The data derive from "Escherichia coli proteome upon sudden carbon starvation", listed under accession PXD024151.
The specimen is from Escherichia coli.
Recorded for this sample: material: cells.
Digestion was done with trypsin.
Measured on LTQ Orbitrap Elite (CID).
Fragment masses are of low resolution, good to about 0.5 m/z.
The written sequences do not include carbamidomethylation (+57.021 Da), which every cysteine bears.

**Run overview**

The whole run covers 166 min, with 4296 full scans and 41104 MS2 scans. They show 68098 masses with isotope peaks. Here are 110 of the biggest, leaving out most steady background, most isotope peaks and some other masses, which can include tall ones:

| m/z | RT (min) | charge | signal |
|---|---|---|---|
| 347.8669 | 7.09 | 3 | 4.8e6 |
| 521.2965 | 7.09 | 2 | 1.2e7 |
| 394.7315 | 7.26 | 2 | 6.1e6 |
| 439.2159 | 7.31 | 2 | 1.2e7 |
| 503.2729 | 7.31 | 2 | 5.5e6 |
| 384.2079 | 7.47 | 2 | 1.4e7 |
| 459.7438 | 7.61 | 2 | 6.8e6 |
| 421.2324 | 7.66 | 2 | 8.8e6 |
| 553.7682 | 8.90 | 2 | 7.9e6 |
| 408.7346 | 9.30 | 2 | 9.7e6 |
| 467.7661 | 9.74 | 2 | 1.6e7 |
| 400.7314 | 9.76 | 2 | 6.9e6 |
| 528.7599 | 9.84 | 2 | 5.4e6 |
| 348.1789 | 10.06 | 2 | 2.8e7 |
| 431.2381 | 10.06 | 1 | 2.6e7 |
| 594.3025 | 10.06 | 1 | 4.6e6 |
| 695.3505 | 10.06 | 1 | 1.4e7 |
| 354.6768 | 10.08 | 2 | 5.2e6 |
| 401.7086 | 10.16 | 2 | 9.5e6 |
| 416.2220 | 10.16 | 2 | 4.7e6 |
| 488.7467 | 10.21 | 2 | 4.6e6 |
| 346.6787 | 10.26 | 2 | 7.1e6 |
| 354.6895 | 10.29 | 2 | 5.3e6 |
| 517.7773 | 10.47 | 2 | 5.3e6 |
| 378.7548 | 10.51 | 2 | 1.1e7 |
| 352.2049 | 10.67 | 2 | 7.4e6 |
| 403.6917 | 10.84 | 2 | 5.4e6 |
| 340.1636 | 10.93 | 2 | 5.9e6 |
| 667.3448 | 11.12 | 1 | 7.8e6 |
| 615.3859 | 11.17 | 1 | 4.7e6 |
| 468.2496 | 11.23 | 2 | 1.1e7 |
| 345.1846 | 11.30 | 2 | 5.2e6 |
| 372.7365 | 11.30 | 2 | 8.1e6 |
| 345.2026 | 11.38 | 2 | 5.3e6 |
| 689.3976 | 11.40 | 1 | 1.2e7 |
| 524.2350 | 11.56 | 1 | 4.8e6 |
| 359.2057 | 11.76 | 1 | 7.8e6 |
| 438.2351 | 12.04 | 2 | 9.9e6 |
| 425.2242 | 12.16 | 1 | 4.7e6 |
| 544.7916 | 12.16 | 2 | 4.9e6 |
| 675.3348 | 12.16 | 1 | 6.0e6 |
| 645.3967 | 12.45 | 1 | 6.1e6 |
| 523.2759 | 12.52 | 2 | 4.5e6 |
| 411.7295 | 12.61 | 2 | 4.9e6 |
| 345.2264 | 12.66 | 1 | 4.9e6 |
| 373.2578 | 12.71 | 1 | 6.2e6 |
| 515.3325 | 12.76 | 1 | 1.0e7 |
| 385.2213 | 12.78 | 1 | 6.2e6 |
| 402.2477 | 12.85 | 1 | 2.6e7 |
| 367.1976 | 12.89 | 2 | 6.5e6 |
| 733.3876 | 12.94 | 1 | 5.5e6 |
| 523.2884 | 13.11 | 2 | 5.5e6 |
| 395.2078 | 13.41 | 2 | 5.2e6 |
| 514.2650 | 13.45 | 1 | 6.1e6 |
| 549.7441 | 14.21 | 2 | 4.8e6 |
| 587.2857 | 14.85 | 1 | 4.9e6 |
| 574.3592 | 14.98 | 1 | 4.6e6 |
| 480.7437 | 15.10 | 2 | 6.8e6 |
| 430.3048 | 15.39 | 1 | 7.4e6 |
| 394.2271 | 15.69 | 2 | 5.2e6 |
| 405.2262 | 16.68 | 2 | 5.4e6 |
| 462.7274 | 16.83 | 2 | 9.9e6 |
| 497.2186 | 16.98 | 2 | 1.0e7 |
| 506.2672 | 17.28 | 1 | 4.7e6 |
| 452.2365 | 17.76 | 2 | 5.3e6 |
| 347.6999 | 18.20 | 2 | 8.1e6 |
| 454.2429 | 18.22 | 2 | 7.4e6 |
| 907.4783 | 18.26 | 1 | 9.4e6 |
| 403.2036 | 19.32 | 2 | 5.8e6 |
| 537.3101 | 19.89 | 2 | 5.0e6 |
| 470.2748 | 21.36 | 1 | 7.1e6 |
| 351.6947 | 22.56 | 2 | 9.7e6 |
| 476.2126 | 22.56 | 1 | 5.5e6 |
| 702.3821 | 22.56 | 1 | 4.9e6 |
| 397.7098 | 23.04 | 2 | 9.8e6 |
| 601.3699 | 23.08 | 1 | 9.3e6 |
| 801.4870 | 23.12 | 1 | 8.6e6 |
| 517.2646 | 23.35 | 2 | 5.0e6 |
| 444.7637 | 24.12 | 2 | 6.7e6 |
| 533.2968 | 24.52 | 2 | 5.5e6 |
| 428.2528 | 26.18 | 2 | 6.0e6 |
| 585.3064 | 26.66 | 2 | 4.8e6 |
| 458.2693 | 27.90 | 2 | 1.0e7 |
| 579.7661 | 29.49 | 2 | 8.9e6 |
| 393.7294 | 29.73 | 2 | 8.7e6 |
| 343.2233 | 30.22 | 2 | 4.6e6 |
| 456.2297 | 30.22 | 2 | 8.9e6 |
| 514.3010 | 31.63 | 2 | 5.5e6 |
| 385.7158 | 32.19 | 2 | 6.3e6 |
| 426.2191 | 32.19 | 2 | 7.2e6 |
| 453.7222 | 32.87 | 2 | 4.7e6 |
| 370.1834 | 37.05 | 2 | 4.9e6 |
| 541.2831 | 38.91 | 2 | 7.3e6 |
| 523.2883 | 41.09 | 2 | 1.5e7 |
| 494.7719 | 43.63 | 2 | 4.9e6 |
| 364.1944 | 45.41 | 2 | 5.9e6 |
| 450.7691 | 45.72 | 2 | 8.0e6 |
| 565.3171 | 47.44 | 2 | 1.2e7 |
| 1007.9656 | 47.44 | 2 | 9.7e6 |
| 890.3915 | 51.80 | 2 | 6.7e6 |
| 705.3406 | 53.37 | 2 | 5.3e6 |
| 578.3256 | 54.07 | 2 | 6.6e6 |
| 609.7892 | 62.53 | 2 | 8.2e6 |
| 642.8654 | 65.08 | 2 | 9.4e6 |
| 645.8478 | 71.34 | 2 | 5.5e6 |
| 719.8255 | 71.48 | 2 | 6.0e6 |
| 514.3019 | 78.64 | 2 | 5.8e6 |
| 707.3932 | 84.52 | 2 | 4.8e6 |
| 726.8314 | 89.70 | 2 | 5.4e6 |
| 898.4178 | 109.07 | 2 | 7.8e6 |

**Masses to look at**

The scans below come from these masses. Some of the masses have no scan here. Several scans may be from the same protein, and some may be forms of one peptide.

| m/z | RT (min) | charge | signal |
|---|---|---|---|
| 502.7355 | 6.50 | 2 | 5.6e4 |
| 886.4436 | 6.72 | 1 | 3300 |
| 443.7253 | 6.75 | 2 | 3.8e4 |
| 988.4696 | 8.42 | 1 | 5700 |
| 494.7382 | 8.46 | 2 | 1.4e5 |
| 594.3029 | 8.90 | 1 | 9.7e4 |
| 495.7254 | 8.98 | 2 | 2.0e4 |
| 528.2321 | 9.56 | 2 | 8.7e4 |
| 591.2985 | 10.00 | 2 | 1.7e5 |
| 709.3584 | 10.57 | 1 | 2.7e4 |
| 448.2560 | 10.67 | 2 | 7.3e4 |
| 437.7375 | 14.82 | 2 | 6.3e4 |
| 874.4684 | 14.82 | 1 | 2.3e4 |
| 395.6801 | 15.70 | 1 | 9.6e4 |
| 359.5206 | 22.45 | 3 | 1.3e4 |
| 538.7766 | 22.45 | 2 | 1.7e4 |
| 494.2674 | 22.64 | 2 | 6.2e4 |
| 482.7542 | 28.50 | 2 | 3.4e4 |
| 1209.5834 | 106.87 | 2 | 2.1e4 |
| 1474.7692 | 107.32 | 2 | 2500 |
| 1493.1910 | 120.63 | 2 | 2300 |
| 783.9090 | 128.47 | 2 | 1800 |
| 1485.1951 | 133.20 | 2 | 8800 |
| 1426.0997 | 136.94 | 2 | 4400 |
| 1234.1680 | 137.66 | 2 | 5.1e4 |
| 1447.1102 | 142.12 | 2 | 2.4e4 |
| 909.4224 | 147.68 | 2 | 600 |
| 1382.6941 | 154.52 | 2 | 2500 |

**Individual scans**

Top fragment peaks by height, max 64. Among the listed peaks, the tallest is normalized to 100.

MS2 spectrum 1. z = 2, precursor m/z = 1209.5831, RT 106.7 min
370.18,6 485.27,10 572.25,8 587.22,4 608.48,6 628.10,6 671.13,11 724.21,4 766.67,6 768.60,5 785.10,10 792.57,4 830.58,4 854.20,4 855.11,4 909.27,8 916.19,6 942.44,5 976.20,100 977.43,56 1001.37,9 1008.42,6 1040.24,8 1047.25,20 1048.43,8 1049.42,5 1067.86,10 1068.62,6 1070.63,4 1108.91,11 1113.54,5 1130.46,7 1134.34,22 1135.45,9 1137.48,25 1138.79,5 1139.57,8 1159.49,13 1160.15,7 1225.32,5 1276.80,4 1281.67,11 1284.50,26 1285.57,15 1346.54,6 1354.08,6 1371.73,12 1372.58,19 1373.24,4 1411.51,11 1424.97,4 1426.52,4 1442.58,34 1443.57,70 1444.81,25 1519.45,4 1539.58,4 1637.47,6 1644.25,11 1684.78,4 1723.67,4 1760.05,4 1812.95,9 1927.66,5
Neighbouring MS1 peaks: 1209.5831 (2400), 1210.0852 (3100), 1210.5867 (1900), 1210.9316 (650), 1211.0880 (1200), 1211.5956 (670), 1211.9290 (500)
Interpreted peaks:
976.20  y10
1047.25  y11
1134.34  y12
1281.67  y13
1067.86  y20^2
909.27  b8
1008.42  b9
1137.48  b10
1284.50  b11
1371.73  b12
1442.58  b13
1539.58  b14
1113.54  b21^2
1048.43  y11 M+1
1135.45  y12 M+1
1285.57  b11 M+1
Sequence: GLLPENERVEFSAPSGQDGEISS
Certainty: 90%
Protein: tRNA pseudouridine synthase C (truC, P0AA41)

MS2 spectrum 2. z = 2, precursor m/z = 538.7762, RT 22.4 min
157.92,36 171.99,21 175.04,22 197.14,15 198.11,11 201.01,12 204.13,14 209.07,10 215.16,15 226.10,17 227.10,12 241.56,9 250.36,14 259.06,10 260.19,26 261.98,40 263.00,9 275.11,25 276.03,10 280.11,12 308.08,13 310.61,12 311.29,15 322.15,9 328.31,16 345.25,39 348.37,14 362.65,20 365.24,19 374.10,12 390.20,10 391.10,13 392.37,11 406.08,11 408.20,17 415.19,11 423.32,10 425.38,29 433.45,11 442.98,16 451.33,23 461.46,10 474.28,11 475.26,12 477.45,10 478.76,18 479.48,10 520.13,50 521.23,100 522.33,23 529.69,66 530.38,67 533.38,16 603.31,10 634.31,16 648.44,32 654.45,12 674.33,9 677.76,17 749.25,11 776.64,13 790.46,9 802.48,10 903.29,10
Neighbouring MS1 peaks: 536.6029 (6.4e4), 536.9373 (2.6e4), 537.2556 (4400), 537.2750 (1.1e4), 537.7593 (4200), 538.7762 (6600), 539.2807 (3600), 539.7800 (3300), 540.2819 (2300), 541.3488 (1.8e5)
Interpreted peaks:
204.13  y2
275.11  y3
390.20  y4
521.23  y5
634.31  y6
749.25  y7
328.31  b3
415.19  a4
529.69  precursor-18^2
522.33  y5 M+1
Sequence: QAKDIMDAGK
Certainty: 99%
Protein: Adenylate kinase (adk, P69442)

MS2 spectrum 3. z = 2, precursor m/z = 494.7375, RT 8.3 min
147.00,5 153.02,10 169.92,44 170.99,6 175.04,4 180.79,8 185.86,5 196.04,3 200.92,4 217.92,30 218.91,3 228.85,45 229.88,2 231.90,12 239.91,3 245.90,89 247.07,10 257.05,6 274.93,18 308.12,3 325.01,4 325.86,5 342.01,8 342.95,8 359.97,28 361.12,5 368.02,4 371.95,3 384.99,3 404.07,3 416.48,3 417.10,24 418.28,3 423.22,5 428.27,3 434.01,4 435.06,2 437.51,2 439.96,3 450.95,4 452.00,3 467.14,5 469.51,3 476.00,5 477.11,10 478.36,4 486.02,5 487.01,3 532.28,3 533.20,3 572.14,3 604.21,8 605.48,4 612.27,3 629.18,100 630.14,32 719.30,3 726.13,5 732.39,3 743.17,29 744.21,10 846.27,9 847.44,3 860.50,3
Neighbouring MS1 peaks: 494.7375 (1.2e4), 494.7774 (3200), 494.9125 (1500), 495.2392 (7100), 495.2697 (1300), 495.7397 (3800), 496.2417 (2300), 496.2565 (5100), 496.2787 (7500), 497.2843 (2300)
Interpreted peaks:
175.04  y1
231.90  y2
417.10  y4
629.18  y6
743.17  y7
245.90  b2
359.97  b3
572.14  b5
228.85  b2-17
342.95  b3-17
439.96  b4-17
217.92  a2
361.12  b3 M+1
418.28  y4 M+1
630.14  y6 M+1
744.21  y7 M+1
Sequence: NMNPDGKGR
Certainty: 99%
Protein: Large ribosomal subunit assembly factor BipA (bipA, P0A3B3)

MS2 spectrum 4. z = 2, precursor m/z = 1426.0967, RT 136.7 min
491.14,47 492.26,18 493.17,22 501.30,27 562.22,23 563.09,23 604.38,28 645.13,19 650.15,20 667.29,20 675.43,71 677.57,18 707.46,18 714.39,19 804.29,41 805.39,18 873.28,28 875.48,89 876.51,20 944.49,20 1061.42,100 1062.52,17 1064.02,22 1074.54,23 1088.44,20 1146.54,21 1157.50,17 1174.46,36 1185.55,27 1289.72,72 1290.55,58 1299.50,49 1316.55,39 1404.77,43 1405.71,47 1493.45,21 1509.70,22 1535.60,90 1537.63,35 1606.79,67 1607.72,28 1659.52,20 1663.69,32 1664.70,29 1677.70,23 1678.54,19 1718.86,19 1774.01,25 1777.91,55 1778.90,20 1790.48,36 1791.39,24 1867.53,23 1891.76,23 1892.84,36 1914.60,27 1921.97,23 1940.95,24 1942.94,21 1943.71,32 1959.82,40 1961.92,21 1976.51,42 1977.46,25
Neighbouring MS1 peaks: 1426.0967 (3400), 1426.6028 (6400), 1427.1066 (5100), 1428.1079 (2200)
Interpreted peaks:
491.14  y4
604.38  y5
675.43  y6
804.29  y7
875.48  y8
1061.42  y9
1174.46  y10
1289.72  y11
1404.77  y12
1535.60  y13
1606.79  y14
1663.69  y15
1777.91  y16
1891.76  y17
562.22  b5
1074.54  b10
1316.55  b13
1677.70  b16
1790.48  b17
1976.51  b18
1157.50  y10-17
1659.52  b16-18
492.26  y4 M+1
805.39  y7 M+1
876.51  y8 M+1
1062.52  y9 M+1
1290.55  y11 M+1
1607.72  y14 M+1
1664.70  y15 M+1
1678.54  b16 M+1
1778.90  y16 M+1
1791.39  b17 M+1
1977.46  b18 M+1
Sequence: SDMNNPADDNNGAMDDLWAEALSEQK
Certainty: 99%
Protein: Flagellar motor switch protein FliN (fliN, P15070)

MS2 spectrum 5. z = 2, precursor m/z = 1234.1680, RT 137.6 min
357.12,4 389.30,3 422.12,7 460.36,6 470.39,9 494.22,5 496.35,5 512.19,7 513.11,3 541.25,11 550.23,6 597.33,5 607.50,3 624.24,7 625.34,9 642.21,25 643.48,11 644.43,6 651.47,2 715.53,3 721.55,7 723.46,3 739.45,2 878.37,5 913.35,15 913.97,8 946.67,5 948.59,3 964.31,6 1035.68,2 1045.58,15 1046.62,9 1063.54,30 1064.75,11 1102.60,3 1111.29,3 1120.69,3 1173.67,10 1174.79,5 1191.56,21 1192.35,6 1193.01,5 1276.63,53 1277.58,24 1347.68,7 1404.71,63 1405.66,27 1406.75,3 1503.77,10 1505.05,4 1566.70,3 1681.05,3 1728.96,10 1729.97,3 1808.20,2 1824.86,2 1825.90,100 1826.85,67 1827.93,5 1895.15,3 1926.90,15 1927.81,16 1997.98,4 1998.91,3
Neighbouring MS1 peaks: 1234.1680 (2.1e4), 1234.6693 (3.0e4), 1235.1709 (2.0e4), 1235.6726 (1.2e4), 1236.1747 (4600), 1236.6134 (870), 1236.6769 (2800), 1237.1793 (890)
Interpreted peaks:
389.30  y3
460.36  y4
715.53  y7
878.37  y8
1276.63  y12
1347.68  y13
1404.71  y14
1503.77  y15
1728.96  y17
1825.90  y18
913.35  y18^2
1926.90  y19
1997.98  y20
357.12  b3
470.39  b4
541.25  b5
642.21  b6
739.45  b7
1063.54  b10
1120.69  b11
1191.56  b12
624.24  b6-18
625.34  b6-17
1045.58  b10-18
1102.60  b11-18
1173.67  b12-18
1035.68  a10
1046.62  b10-18 M+1
1174.79  b12-18 M+1
1277.58  y12 M+1
1405.66  y14 M+1
1729.97  y17 M+1
1826.85  y18 M+1
1927.81  y19 M+1
1998.91  y20 M+1
Sequence: DIQLATPPQVGAPATEYAALAELK
Certainty: 99%
Protein: Glycine dehydrogenase (decarboxylating) (gcvP, Q8XD33)

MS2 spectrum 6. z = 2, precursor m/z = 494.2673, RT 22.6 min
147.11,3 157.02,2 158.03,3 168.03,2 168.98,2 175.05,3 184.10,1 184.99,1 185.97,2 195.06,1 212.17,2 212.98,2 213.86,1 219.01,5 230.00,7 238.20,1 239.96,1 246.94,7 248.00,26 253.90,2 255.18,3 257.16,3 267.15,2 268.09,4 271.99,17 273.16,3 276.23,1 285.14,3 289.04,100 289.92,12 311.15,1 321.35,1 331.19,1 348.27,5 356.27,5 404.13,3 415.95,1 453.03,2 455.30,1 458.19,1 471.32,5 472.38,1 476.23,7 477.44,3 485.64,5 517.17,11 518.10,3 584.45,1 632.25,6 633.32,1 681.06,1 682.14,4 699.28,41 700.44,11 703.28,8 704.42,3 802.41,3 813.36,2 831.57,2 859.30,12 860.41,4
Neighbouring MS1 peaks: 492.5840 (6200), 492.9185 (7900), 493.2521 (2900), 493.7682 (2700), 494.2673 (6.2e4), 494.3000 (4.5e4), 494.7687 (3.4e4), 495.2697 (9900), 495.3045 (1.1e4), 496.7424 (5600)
Interpreted peaks:
175.05  y1
289.04  y2
404.13  y3
517.17  y4
632.25  y5
703.28  y6
802.41  y7
859.30  y8
285.14  b3
356.27  b4
471.32  b5
699.28  b7
157.02  y1-18
271.99  y2-17
268.09  b3-17
682.14  b7-17
257.16  a3
472.38  b5 M+1
518.10  y4 M+1
633.32  y5 M+1
700.44  b7 M+1
704.42  y6 M+1
860.41  y8 M+1
Sequence: KGVADLDNR
Certainty: 99%
Protein: Ribonuclease P protein component (rnpA, P0A7Y8)

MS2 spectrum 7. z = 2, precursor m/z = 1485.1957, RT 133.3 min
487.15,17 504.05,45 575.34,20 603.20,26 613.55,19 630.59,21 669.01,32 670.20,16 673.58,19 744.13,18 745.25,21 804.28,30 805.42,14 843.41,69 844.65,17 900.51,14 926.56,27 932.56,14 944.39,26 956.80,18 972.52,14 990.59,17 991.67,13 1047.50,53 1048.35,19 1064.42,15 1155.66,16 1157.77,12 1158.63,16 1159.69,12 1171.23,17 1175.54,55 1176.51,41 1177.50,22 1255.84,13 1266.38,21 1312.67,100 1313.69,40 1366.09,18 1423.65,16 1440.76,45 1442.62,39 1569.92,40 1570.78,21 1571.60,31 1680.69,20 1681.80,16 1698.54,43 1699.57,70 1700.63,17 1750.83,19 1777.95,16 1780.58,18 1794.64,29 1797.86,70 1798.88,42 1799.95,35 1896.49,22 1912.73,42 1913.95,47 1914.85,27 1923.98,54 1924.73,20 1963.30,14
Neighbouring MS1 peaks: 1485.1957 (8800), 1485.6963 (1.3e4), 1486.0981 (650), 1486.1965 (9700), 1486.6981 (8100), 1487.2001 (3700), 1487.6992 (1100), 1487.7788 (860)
Interpreted peaks:
673.58  y6
804.28  y7
990.59  y9
1047.50  y10
1175.54  y11
1312.67  y12
1440.76  y13
1569.92  y14
1698.54  y15
1797.86  y16
1912.73  y17
956.80  y17^2
744.13  b6
843.41  b7
944.39  b8
1794.64  b15
972.52  y9-18
1158.63  y11-17
1423.65  y13-17
1680.69  y15-18
926.56  b8-18
1155.66  b10-17
805.42  y7 M+1
991.67  y9 M+1
1048.35  y10 M+1
1159.69  y11-17 M+1
1176.51  y11 M+1
1313.69  y12 M+1
1570.78  y14 M+1
1681.80  y15-18 M+1
1798.88  y16 M+1
Sequence: [-17.0265]-QEPYENVTLDVEEQHQGSVMQALGER
Certainty: 99%
Protein: Large ribosomal subunit assembly factor BipA (bipA, P0A3B3)

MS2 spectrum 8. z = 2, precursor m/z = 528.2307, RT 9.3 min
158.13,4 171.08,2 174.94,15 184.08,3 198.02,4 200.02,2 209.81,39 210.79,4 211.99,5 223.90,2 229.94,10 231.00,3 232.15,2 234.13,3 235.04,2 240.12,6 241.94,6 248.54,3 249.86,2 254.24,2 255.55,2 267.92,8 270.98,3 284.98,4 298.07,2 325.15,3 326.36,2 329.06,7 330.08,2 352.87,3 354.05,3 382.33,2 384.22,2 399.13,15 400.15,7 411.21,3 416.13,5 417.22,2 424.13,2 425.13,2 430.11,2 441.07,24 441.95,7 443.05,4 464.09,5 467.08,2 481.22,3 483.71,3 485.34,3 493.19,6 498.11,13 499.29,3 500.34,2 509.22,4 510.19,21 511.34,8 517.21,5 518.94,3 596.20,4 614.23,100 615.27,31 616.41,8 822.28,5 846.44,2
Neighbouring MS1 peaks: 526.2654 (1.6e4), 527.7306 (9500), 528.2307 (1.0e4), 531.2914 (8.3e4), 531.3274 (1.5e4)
Interpreted peaks: none
Sequence: no confident match

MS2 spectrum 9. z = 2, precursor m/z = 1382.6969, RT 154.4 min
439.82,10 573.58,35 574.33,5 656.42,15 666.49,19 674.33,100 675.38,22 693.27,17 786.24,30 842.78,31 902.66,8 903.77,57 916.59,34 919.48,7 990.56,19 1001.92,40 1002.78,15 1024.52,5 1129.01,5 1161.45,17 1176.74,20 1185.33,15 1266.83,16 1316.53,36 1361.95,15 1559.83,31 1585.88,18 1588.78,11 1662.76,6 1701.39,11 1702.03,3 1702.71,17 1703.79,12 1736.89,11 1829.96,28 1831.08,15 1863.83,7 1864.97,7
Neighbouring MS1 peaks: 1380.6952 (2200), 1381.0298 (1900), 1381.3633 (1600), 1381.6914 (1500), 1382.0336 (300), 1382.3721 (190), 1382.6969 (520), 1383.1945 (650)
Interpreted peaks:
573.58  y5
902.66  y8
1001.92  y9
1588.78  y14
1702.03  y15
1266.83  y22^2
916.59  b8
1176.74  b10
786.24  y14-18^2
842.78  y15-18^2
656.42  b6-18
674.33  b6 or y6
1002.78  y9 M+1
Sequence: MTLEQALEFIDDDELVEVTPTSIR
Certainty: 90%
Protein: Large ribosomal subunit assembly factor BipA (bipA, P0A3B3)

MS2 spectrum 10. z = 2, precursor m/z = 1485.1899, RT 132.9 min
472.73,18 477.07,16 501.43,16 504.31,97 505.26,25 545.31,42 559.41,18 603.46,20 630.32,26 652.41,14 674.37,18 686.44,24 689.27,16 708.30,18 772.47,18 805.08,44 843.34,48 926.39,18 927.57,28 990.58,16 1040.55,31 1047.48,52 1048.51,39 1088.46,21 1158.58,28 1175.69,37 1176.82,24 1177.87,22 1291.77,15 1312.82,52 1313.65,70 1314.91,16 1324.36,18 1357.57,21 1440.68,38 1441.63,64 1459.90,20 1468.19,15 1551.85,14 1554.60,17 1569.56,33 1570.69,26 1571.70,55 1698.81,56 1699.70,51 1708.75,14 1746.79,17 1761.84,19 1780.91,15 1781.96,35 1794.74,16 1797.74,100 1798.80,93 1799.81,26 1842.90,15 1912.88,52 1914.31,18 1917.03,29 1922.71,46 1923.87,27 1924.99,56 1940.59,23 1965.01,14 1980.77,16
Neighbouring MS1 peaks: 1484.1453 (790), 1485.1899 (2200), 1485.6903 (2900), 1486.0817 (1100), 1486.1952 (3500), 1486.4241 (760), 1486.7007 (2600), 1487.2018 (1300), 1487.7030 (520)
The same precursor as scan 7 and at about the same time. Recurring here: scan 7's y10, y11, y12, y13, y14, y15, y16 and y17.
Interpreted peaks:
545.31  y5
990.58  y9
1047.48  y10
1175.69  y11
1312.82  y12
1440.68  y13
1569.56  y14
1698.81  y15
1797.74  y16
1912.88  y17
630.32  b5
843.34  b7
1794.74  b15
1922.71  b16
1158.58  y11-17
926.39  b8-18
1048.51  y10 M+1
1176.82  y11 M+1
1570.69  y14 M+1
1699.70  y15 M+1
1798.80  y16 M+1
1923.87  b16 M+1
Sequence: [-17.0265]-QEPYENVTLDVEEQHQGSVMQALGER
Certainty: 99%
Protein: Large ribosomal subunit assembly factor BipA (bipA, P0A3B3)

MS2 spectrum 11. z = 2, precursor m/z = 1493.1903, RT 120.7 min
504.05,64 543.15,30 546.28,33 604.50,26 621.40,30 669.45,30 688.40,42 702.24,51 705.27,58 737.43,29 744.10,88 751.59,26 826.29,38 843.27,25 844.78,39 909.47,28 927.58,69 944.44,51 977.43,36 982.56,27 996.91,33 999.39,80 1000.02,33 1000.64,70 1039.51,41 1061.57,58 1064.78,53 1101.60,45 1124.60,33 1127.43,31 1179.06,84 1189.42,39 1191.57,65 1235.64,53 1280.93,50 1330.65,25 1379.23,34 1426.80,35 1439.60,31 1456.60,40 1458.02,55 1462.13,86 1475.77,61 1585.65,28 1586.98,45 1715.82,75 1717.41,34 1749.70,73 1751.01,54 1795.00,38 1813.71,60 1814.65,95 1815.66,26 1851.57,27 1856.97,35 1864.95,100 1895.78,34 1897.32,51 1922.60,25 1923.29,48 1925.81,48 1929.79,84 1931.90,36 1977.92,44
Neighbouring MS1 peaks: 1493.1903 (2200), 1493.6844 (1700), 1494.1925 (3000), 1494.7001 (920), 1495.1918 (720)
Against scan 7, the neutral mass is about 15.99 Da heavier. Shared peaks include scan 7's b6, b7 and b8. Moved by the same mass: that scan's y11 to 1191.57, y13 to 1456.60, y14 to 1585.65, y16 to 1813.71.
Interpreted peaks:
1191.57  y11
1456.60  y13
1585.65  y14
1813.71  y16
744.10  b6
843.27  b7
944.44  b8
1922.60  b16
826.29  b7-17
1039.51  b9-18
Sequence: [-17.0265]-QEPYENVTLDVEEQHQGSVM[+15.9949]QALGER
Certainty: 90%
Protein: Large ribosomal subunit assembly factor BipA (bipA, P0A3B3)

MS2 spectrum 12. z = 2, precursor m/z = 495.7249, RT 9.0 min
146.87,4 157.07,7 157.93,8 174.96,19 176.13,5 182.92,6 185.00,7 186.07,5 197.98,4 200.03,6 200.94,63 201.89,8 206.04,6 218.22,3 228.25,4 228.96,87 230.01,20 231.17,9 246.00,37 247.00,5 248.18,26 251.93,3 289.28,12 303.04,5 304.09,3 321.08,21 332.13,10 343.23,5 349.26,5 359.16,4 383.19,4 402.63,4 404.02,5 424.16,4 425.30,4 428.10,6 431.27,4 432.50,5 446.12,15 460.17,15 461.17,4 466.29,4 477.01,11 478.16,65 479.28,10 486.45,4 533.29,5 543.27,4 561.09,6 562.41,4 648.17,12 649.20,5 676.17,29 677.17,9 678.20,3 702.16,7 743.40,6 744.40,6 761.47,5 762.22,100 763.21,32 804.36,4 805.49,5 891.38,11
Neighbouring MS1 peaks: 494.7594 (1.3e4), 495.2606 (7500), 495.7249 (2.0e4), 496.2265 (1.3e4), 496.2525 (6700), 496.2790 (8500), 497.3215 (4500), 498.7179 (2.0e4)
Interpreted peaks:
218.22  y2
289.28  y3
404.02  y4
533.29  y5
648.17  y6
762.22  y7
891.38  y8
446.12  y8^2
228.96  b2
343.23  b3
702.16  b6
200.03  y2-18
200.94  a2
649.20  y6 M+1
763.21  y7 M+1
Sequence: VENDEDAAK
Certainty: 99%
Protein: Ribokinase (rbsK, P0A9J7)

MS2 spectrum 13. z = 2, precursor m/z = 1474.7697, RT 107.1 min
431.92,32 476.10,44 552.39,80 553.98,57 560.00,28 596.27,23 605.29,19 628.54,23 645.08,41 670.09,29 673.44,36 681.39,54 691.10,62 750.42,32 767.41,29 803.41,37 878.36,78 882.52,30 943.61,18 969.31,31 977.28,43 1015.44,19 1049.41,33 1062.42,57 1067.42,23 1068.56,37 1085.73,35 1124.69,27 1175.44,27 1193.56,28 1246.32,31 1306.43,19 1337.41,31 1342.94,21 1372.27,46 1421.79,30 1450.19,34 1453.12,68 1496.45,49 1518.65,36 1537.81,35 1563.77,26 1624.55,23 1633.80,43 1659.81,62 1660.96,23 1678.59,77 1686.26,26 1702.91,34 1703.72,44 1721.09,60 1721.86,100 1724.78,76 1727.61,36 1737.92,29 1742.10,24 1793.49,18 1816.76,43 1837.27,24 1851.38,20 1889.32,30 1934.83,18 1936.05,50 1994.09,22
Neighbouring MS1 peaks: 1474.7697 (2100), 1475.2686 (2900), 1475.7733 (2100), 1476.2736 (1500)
Interpreted peaks:
476.10  y4
1085.73  y10
1737.92  y17
552.39  b6
1124.69  y11-18
750.42  b8-18
878.36  b9-18
1193.56  b12-18
Sequence: [-17.0265]-QPGAQSSEQTTLPSGLQIGTGVRPVATER
Certainty: 90%
Protein: Flagellar basal-body rod protein FlgG (flgG, P0ABX7)

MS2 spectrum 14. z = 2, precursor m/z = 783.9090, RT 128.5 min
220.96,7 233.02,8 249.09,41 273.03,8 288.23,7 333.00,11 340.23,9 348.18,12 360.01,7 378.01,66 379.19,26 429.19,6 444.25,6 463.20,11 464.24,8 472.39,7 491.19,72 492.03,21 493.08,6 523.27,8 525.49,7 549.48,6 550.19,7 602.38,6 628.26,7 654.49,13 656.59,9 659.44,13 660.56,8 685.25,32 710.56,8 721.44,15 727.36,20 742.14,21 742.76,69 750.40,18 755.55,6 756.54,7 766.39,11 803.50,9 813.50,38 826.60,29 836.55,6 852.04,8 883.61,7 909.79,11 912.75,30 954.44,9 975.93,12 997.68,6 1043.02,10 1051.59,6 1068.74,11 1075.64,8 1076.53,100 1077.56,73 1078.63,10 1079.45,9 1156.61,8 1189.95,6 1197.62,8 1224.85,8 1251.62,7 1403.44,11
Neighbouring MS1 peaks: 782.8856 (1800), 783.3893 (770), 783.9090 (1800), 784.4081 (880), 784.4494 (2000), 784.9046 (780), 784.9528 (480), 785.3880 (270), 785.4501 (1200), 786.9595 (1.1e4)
Interpreted peaks:
1076.53  y10
249.09  b2
378.01  b3
491.19  b4
360.01  b3-18
220.96  a2
463.20  a4
492.03  b4 M+1
1077.56  y10 M+1
Sequence: [-17.0265]-QHELPAMDFVVVAK
Certainty: 90%
Protein: Ribonuclease P protein component (rnpA, P0A7Y8)

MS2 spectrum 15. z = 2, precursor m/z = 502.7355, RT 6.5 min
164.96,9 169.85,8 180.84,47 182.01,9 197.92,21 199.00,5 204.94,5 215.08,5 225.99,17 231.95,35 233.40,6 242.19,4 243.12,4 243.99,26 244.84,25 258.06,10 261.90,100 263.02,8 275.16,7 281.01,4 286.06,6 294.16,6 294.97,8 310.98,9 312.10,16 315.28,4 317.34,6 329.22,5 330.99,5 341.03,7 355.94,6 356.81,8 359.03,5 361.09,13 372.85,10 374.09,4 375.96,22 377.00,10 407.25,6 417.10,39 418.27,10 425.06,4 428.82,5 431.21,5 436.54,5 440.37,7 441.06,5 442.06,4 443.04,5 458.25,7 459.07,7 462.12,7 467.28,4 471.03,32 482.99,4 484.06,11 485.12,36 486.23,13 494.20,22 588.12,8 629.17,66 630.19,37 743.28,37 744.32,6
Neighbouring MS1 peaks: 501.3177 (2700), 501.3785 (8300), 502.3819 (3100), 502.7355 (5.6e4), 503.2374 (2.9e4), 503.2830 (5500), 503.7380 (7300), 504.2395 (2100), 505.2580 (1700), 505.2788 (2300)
Compared with scan 3, the neutral mass is about 16.00 Da heavier. The peaks in common include scan 3's y2, y4, y6 and y7. Shifted by that mass: scan 3's b2 to 261.90, b3 to 375.96, b5 to 588.12.
Interpreted peaks:
231.95  y2
417.10  y4
629.17  y6
743.28  y7
261.90  b2
375.96  b3
588.12  b5
243.99  b2-18
359.03  b3-17
418.27  y4 M+1
744.32  y7 M+1
Sequence: NM[+15.9949]NPDGKGR
Certainty: 99%
Protein: Large ribosomal subunit assembly factor BipA (bipA, P0A3B3)

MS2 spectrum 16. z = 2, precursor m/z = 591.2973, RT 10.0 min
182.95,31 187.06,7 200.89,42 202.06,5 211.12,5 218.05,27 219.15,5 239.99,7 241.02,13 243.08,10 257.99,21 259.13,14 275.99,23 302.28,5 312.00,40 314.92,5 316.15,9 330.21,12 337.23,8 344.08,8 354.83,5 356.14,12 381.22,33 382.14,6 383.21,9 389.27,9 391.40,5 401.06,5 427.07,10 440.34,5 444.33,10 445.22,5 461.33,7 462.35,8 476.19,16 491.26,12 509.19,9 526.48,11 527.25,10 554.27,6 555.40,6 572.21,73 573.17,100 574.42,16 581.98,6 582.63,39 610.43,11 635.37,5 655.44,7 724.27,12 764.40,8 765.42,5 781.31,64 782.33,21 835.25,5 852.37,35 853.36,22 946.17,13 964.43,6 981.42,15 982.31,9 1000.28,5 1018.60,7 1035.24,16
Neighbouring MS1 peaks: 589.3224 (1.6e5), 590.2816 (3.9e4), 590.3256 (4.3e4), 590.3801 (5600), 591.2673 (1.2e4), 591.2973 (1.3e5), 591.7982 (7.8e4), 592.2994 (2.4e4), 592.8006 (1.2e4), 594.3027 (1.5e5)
Interpreted peaks:
218.05  y2
381.22  y3
509.19  y4
610.43  y5
724.27  y6
781.31  y7
391.40  y7^2
852.37  y8
981.42  y9
200.89  b2
330.21  b3
401.06  b4
572.21  b6
1035.24  b10
764.40  y7-17
835.25  y8-17
182.95  b2-18
312.00  b3-18
383.21  b4-18
554.27  b6-18
491.26  y4-18 or y9^2
582.63  precursor-18^2
382.14  y3 M+1
765.42  y7-17 M+1
782.33  y7 M+1
853.36  y8 M+1
982.31  y9 M+1
Sequence: EAEAGNTKYAK
Certainty: 99%
Protein: Adenylate kinase (adk, P69442)

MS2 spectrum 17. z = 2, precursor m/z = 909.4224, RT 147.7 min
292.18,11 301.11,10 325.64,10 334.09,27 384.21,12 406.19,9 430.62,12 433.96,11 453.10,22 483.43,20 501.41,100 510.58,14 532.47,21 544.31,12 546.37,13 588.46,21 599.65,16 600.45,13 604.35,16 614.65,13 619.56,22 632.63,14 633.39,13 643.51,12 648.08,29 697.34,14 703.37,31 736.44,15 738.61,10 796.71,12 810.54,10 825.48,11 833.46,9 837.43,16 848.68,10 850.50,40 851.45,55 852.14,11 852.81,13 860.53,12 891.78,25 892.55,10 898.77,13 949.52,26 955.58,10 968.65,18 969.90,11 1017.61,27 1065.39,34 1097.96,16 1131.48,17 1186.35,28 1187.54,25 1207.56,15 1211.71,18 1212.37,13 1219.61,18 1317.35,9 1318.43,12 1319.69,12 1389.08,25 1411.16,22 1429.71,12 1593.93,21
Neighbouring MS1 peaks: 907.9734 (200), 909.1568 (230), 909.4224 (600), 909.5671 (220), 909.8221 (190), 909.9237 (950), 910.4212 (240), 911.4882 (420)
Interpreted peaks:
501.41  y5
632.63  y6
703.37  y7
850.50  y8
949.52  y9
1211.71  y11
1429.71  y13
968.65  b9
483.43  y5-18
833.46  y8-17
736.44  b7-18
851.45  b8-18
Sequence: EGAMAFFDVFAMPADAK
Certainty: 99%
Protein: Putrescine-binding periplasmic protein PotF (potF, P31133)

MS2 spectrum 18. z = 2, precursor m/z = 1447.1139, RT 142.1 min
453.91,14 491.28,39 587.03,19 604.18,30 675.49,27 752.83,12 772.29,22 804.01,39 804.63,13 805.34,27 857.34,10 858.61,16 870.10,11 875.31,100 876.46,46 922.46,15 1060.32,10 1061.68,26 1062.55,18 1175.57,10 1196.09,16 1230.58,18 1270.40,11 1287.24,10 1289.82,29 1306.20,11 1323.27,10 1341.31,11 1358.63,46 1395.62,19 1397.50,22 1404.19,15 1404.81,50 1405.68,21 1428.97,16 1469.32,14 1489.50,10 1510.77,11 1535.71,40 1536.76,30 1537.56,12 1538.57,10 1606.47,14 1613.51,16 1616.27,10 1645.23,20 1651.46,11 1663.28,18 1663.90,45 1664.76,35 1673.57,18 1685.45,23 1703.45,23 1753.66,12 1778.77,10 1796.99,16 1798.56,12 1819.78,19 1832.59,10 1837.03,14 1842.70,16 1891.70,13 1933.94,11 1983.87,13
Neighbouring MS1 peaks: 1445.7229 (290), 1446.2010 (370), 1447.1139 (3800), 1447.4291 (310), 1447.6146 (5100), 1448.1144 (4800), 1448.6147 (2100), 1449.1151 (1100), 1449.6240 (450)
Relative to scan 4, this peptide measures about 42.03 Da heavier. Shared peaks include scan 4's y6, y7, y8, y11, y12, y13, y15 and y17. Moved by the same mass: that scan's b13 to 1358.63, b17 to 1832.59.
Interpreted peaks:
491.28  y4
675.49  y6
804.63  y7
875.31  y8
1289.82  y11
1404.81  y12
1535.71  y13
804.01  y14^2
1663.90  y15
1891.70  y17
772.29  b7
1230.58  b11
1287.24  b12
1358.63  b13
1489.50  b14
1832.59  b17
587.03  b5-17
1270.40  b12-17
604.18  b5 or y5
1061.68  y9 or y19^2
876.46  y8 M+1
1405.68  y12 M+1
1536.76  y13 M+1
1664.76  y15 M+1
Sequence: [+42.0106]-SDMNNPADDNNGAMDDLWAEALSEQK
Certainty: 99%
Protein: Flagellar motor switch protein FliN (fliN, P15070)

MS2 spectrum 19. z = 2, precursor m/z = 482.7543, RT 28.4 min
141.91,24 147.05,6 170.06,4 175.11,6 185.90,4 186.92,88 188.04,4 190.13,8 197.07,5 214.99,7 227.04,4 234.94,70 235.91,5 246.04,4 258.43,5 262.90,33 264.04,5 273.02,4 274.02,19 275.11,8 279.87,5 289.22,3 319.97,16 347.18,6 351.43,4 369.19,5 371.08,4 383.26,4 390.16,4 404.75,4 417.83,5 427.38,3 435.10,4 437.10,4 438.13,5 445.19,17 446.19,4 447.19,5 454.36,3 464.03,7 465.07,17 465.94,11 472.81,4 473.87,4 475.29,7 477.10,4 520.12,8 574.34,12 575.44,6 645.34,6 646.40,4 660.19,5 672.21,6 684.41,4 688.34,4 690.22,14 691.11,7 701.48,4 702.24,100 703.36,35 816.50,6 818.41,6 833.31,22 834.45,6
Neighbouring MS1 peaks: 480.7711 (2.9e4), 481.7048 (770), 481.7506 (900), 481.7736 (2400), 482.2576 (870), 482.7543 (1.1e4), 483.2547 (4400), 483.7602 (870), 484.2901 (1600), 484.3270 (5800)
Interpreted peaks:
147.05  y1
275.11  y2
445.19  y4
574.34  y5
645.34  y6
702.24  y7
833.31  y8
262.90  b2
319.97  b3
520.12  b5
690.22  b7
818.41  b8
672.21  b7-18
234.94  a2
446.19  y4 M+1
575.44  y5 M+1
691.11  b7 M+1
703.36  y7 M+1
834.45  y8 M+1
Sequence: MMGAEGLKK
Certainty: 99%
Protein: Glycine dehydrogenase (decarboxylating) (gcvP, Q8XD33)

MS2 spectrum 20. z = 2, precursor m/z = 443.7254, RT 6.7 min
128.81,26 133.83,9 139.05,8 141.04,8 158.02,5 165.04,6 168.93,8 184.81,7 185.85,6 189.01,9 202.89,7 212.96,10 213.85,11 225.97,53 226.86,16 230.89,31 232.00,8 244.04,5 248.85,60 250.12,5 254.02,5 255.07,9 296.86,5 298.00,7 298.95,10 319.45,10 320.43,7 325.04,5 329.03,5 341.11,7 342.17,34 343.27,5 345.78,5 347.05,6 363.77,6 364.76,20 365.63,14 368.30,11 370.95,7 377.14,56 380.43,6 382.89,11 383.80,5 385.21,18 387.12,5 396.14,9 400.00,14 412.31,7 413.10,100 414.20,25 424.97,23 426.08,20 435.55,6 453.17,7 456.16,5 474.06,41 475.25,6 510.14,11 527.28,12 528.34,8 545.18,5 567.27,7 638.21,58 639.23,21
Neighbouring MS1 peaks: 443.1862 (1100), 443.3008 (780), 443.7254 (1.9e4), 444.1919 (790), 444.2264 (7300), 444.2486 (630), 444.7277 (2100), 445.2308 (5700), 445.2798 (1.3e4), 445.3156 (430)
Interpreted peaks:
133.83  y1
248.85  y2
377.14  y3
474.06  y4
545.18  y5
342.17  b3
413.10  b4
510.14  b5
638.21  b6
230.89  y2-18
456.16  y4-18
168.93  b2-17
325.04  b3-17
396.14  b4-17
158.02  a2
414.20  b4 M+1
475.25  y4 M+1
639.23  b6 M+1
Sequence: ANRAPKDD
Certainty: 99%
Protein: Large ribosomal subunit assembly factor BipA (bipA, P0A3B3)

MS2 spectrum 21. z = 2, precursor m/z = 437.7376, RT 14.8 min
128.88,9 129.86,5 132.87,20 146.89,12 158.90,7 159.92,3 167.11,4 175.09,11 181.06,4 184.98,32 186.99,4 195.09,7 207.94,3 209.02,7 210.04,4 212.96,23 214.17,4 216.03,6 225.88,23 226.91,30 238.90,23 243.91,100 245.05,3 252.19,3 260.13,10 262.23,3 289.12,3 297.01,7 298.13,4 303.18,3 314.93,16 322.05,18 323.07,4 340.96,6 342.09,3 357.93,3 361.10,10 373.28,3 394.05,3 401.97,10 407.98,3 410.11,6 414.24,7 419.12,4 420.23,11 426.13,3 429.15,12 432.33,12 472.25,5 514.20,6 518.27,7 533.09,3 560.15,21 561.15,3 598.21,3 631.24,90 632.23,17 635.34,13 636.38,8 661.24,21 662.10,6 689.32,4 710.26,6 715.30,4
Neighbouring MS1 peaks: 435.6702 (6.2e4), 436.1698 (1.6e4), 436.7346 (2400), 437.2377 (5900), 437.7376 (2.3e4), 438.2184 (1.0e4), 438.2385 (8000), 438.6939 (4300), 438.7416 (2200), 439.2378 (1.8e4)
Interpreted peaks:
146.89  y1
260.13  y2
361.10  y3
560.15  y5
631.24  y6
243.91  b2
314.93  b3
514.20  b5
128.88  y1-18
225.88  b2-18
226.91  b2-17
297.01  b3-18
710.26  b7-18
216.03  a2
561.15  y5 M+1
632.23  y6 M+1
Sequence: DQAQATLK
Certainty: 99%
Protein: UPF0194 membrane protein YbhG (ybhG, Q8X7Y9)

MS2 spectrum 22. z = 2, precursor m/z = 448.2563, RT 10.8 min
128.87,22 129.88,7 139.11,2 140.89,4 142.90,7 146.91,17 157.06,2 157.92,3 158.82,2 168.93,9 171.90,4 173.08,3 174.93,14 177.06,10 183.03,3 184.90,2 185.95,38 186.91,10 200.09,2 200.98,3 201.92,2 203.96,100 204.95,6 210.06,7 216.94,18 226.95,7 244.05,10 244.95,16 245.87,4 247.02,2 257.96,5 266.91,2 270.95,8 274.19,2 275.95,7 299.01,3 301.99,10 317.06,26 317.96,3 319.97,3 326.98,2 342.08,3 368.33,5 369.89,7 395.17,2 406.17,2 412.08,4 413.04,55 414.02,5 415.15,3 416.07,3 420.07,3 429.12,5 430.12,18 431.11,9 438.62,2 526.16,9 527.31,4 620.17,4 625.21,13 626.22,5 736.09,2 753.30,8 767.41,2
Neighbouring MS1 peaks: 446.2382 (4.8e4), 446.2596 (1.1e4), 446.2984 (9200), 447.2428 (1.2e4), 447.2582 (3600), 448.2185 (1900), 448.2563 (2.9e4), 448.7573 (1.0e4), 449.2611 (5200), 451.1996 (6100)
Interpreted peaks:
146.91  y1
275.95  y2
413.04  y3
526.16  y4
625.21  y5
753.30  y6
142.90  b2
270.95  b3
620.17  b6
128.87  y1-18
257.96  y2-18
395.17  y3-18
342.08  a4
414.02  y3 M+1
527.31  y4 M+1
626.22  y5 M+1
Sequence: AAQVLHEK
Certainty: 99%
Protein: Ribokinase (rbsK, P0A9J7)

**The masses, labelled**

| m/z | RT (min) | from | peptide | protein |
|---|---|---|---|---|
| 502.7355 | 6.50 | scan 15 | NM[+15.9949]NPDGKGR | bipA |
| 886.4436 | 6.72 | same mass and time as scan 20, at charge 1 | ANRAPKDD | bipA |
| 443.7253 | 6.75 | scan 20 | ANRAPKDD | bipA |
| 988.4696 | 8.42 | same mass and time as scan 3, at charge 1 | NMNPDGKGR | bipA |
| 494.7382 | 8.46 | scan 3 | NMNPDGKGR | bipA |
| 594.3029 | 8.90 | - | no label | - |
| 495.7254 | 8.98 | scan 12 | VENDEDAAK | rbsK |
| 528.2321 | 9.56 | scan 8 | no label | - |
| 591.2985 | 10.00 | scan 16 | EAEAGNTKYAK | adk |
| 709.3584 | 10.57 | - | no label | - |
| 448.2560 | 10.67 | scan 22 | AAQVLHEK | rbsK |
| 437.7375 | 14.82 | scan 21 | DQAQATLK | ybhG |
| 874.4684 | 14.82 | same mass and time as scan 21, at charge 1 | DQAQATLK | ybhG |
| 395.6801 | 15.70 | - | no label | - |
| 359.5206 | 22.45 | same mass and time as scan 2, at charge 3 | QAKDIMDAGK | adk |
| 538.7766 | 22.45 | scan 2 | QAKDIMDAGK | adk |
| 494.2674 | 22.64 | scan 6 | KGVADLDNR | rnpA |
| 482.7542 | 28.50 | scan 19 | MMGAEGLKK | gcvP |
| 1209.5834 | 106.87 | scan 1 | GLLPENERVEFSAPSGQDGEISS | truC |
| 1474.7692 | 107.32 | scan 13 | [-17.0265]-QPGAQSSEQTTLPSGLQIGTGVRPVATER | flgG |
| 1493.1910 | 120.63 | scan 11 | [-17.0265]-QEPYENVTLDVEEQHQGSVM[+15.9949]QALGER | bipA |
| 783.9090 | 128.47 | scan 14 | [-17.0265]-QHELPAMDFVVVAK | rnpA |
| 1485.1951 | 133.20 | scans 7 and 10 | [-17.0265]-QEPYENVTLDVEEQHQGSVMQALGER | bipA |
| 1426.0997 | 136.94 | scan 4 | SDMNNPADDNNGAMDDLWAEALSEQK | fliN |
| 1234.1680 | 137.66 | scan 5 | DIQLATPPQVGAPATEYAALAELK | gcvP |
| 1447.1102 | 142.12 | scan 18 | [+42.0106]-SDMNNPADDNNGAMDDLWAEALSEQK | fliN |
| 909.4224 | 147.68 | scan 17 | EGAMAFFDVFAMPADAK | potF |
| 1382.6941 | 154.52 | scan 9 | MTLEQALEFIDDDELVEVTPTSIR | bipA |

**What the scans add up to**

- Scans 2 and 16: 2 peptides of Adenylate kinase (adk, P69442). These scans cover residues 48-57 and 185-195 of its 214 residues.
- Scans 3, 7, 9, 10, 11, 15 and 20: 4 peptides of Large ribosomal subunit assembly factor BipA (bipA, P0A3B3). These scans cover residues 397-422, 428-436, 563-586 and 600-607 of its 607 residues.
- Scans 5 and 19: 2 peptides of Glycine dehydrogenase (decarboxylating) (gcvP, Q8XD33). These scans cover residues 49-72 and 772-780 of its 957 residues.
- Scans 6 and 14: 2 peptides of Ribonuclease P protein component (rnpA, P0A7Y8). These scans cover residues 77-99 of its 119 residues.
- Scans 12 and 22: 2 peptides of Ribokinase (rbsK, P0A9J7). These scans cover residues 199-215 of its 309 residues.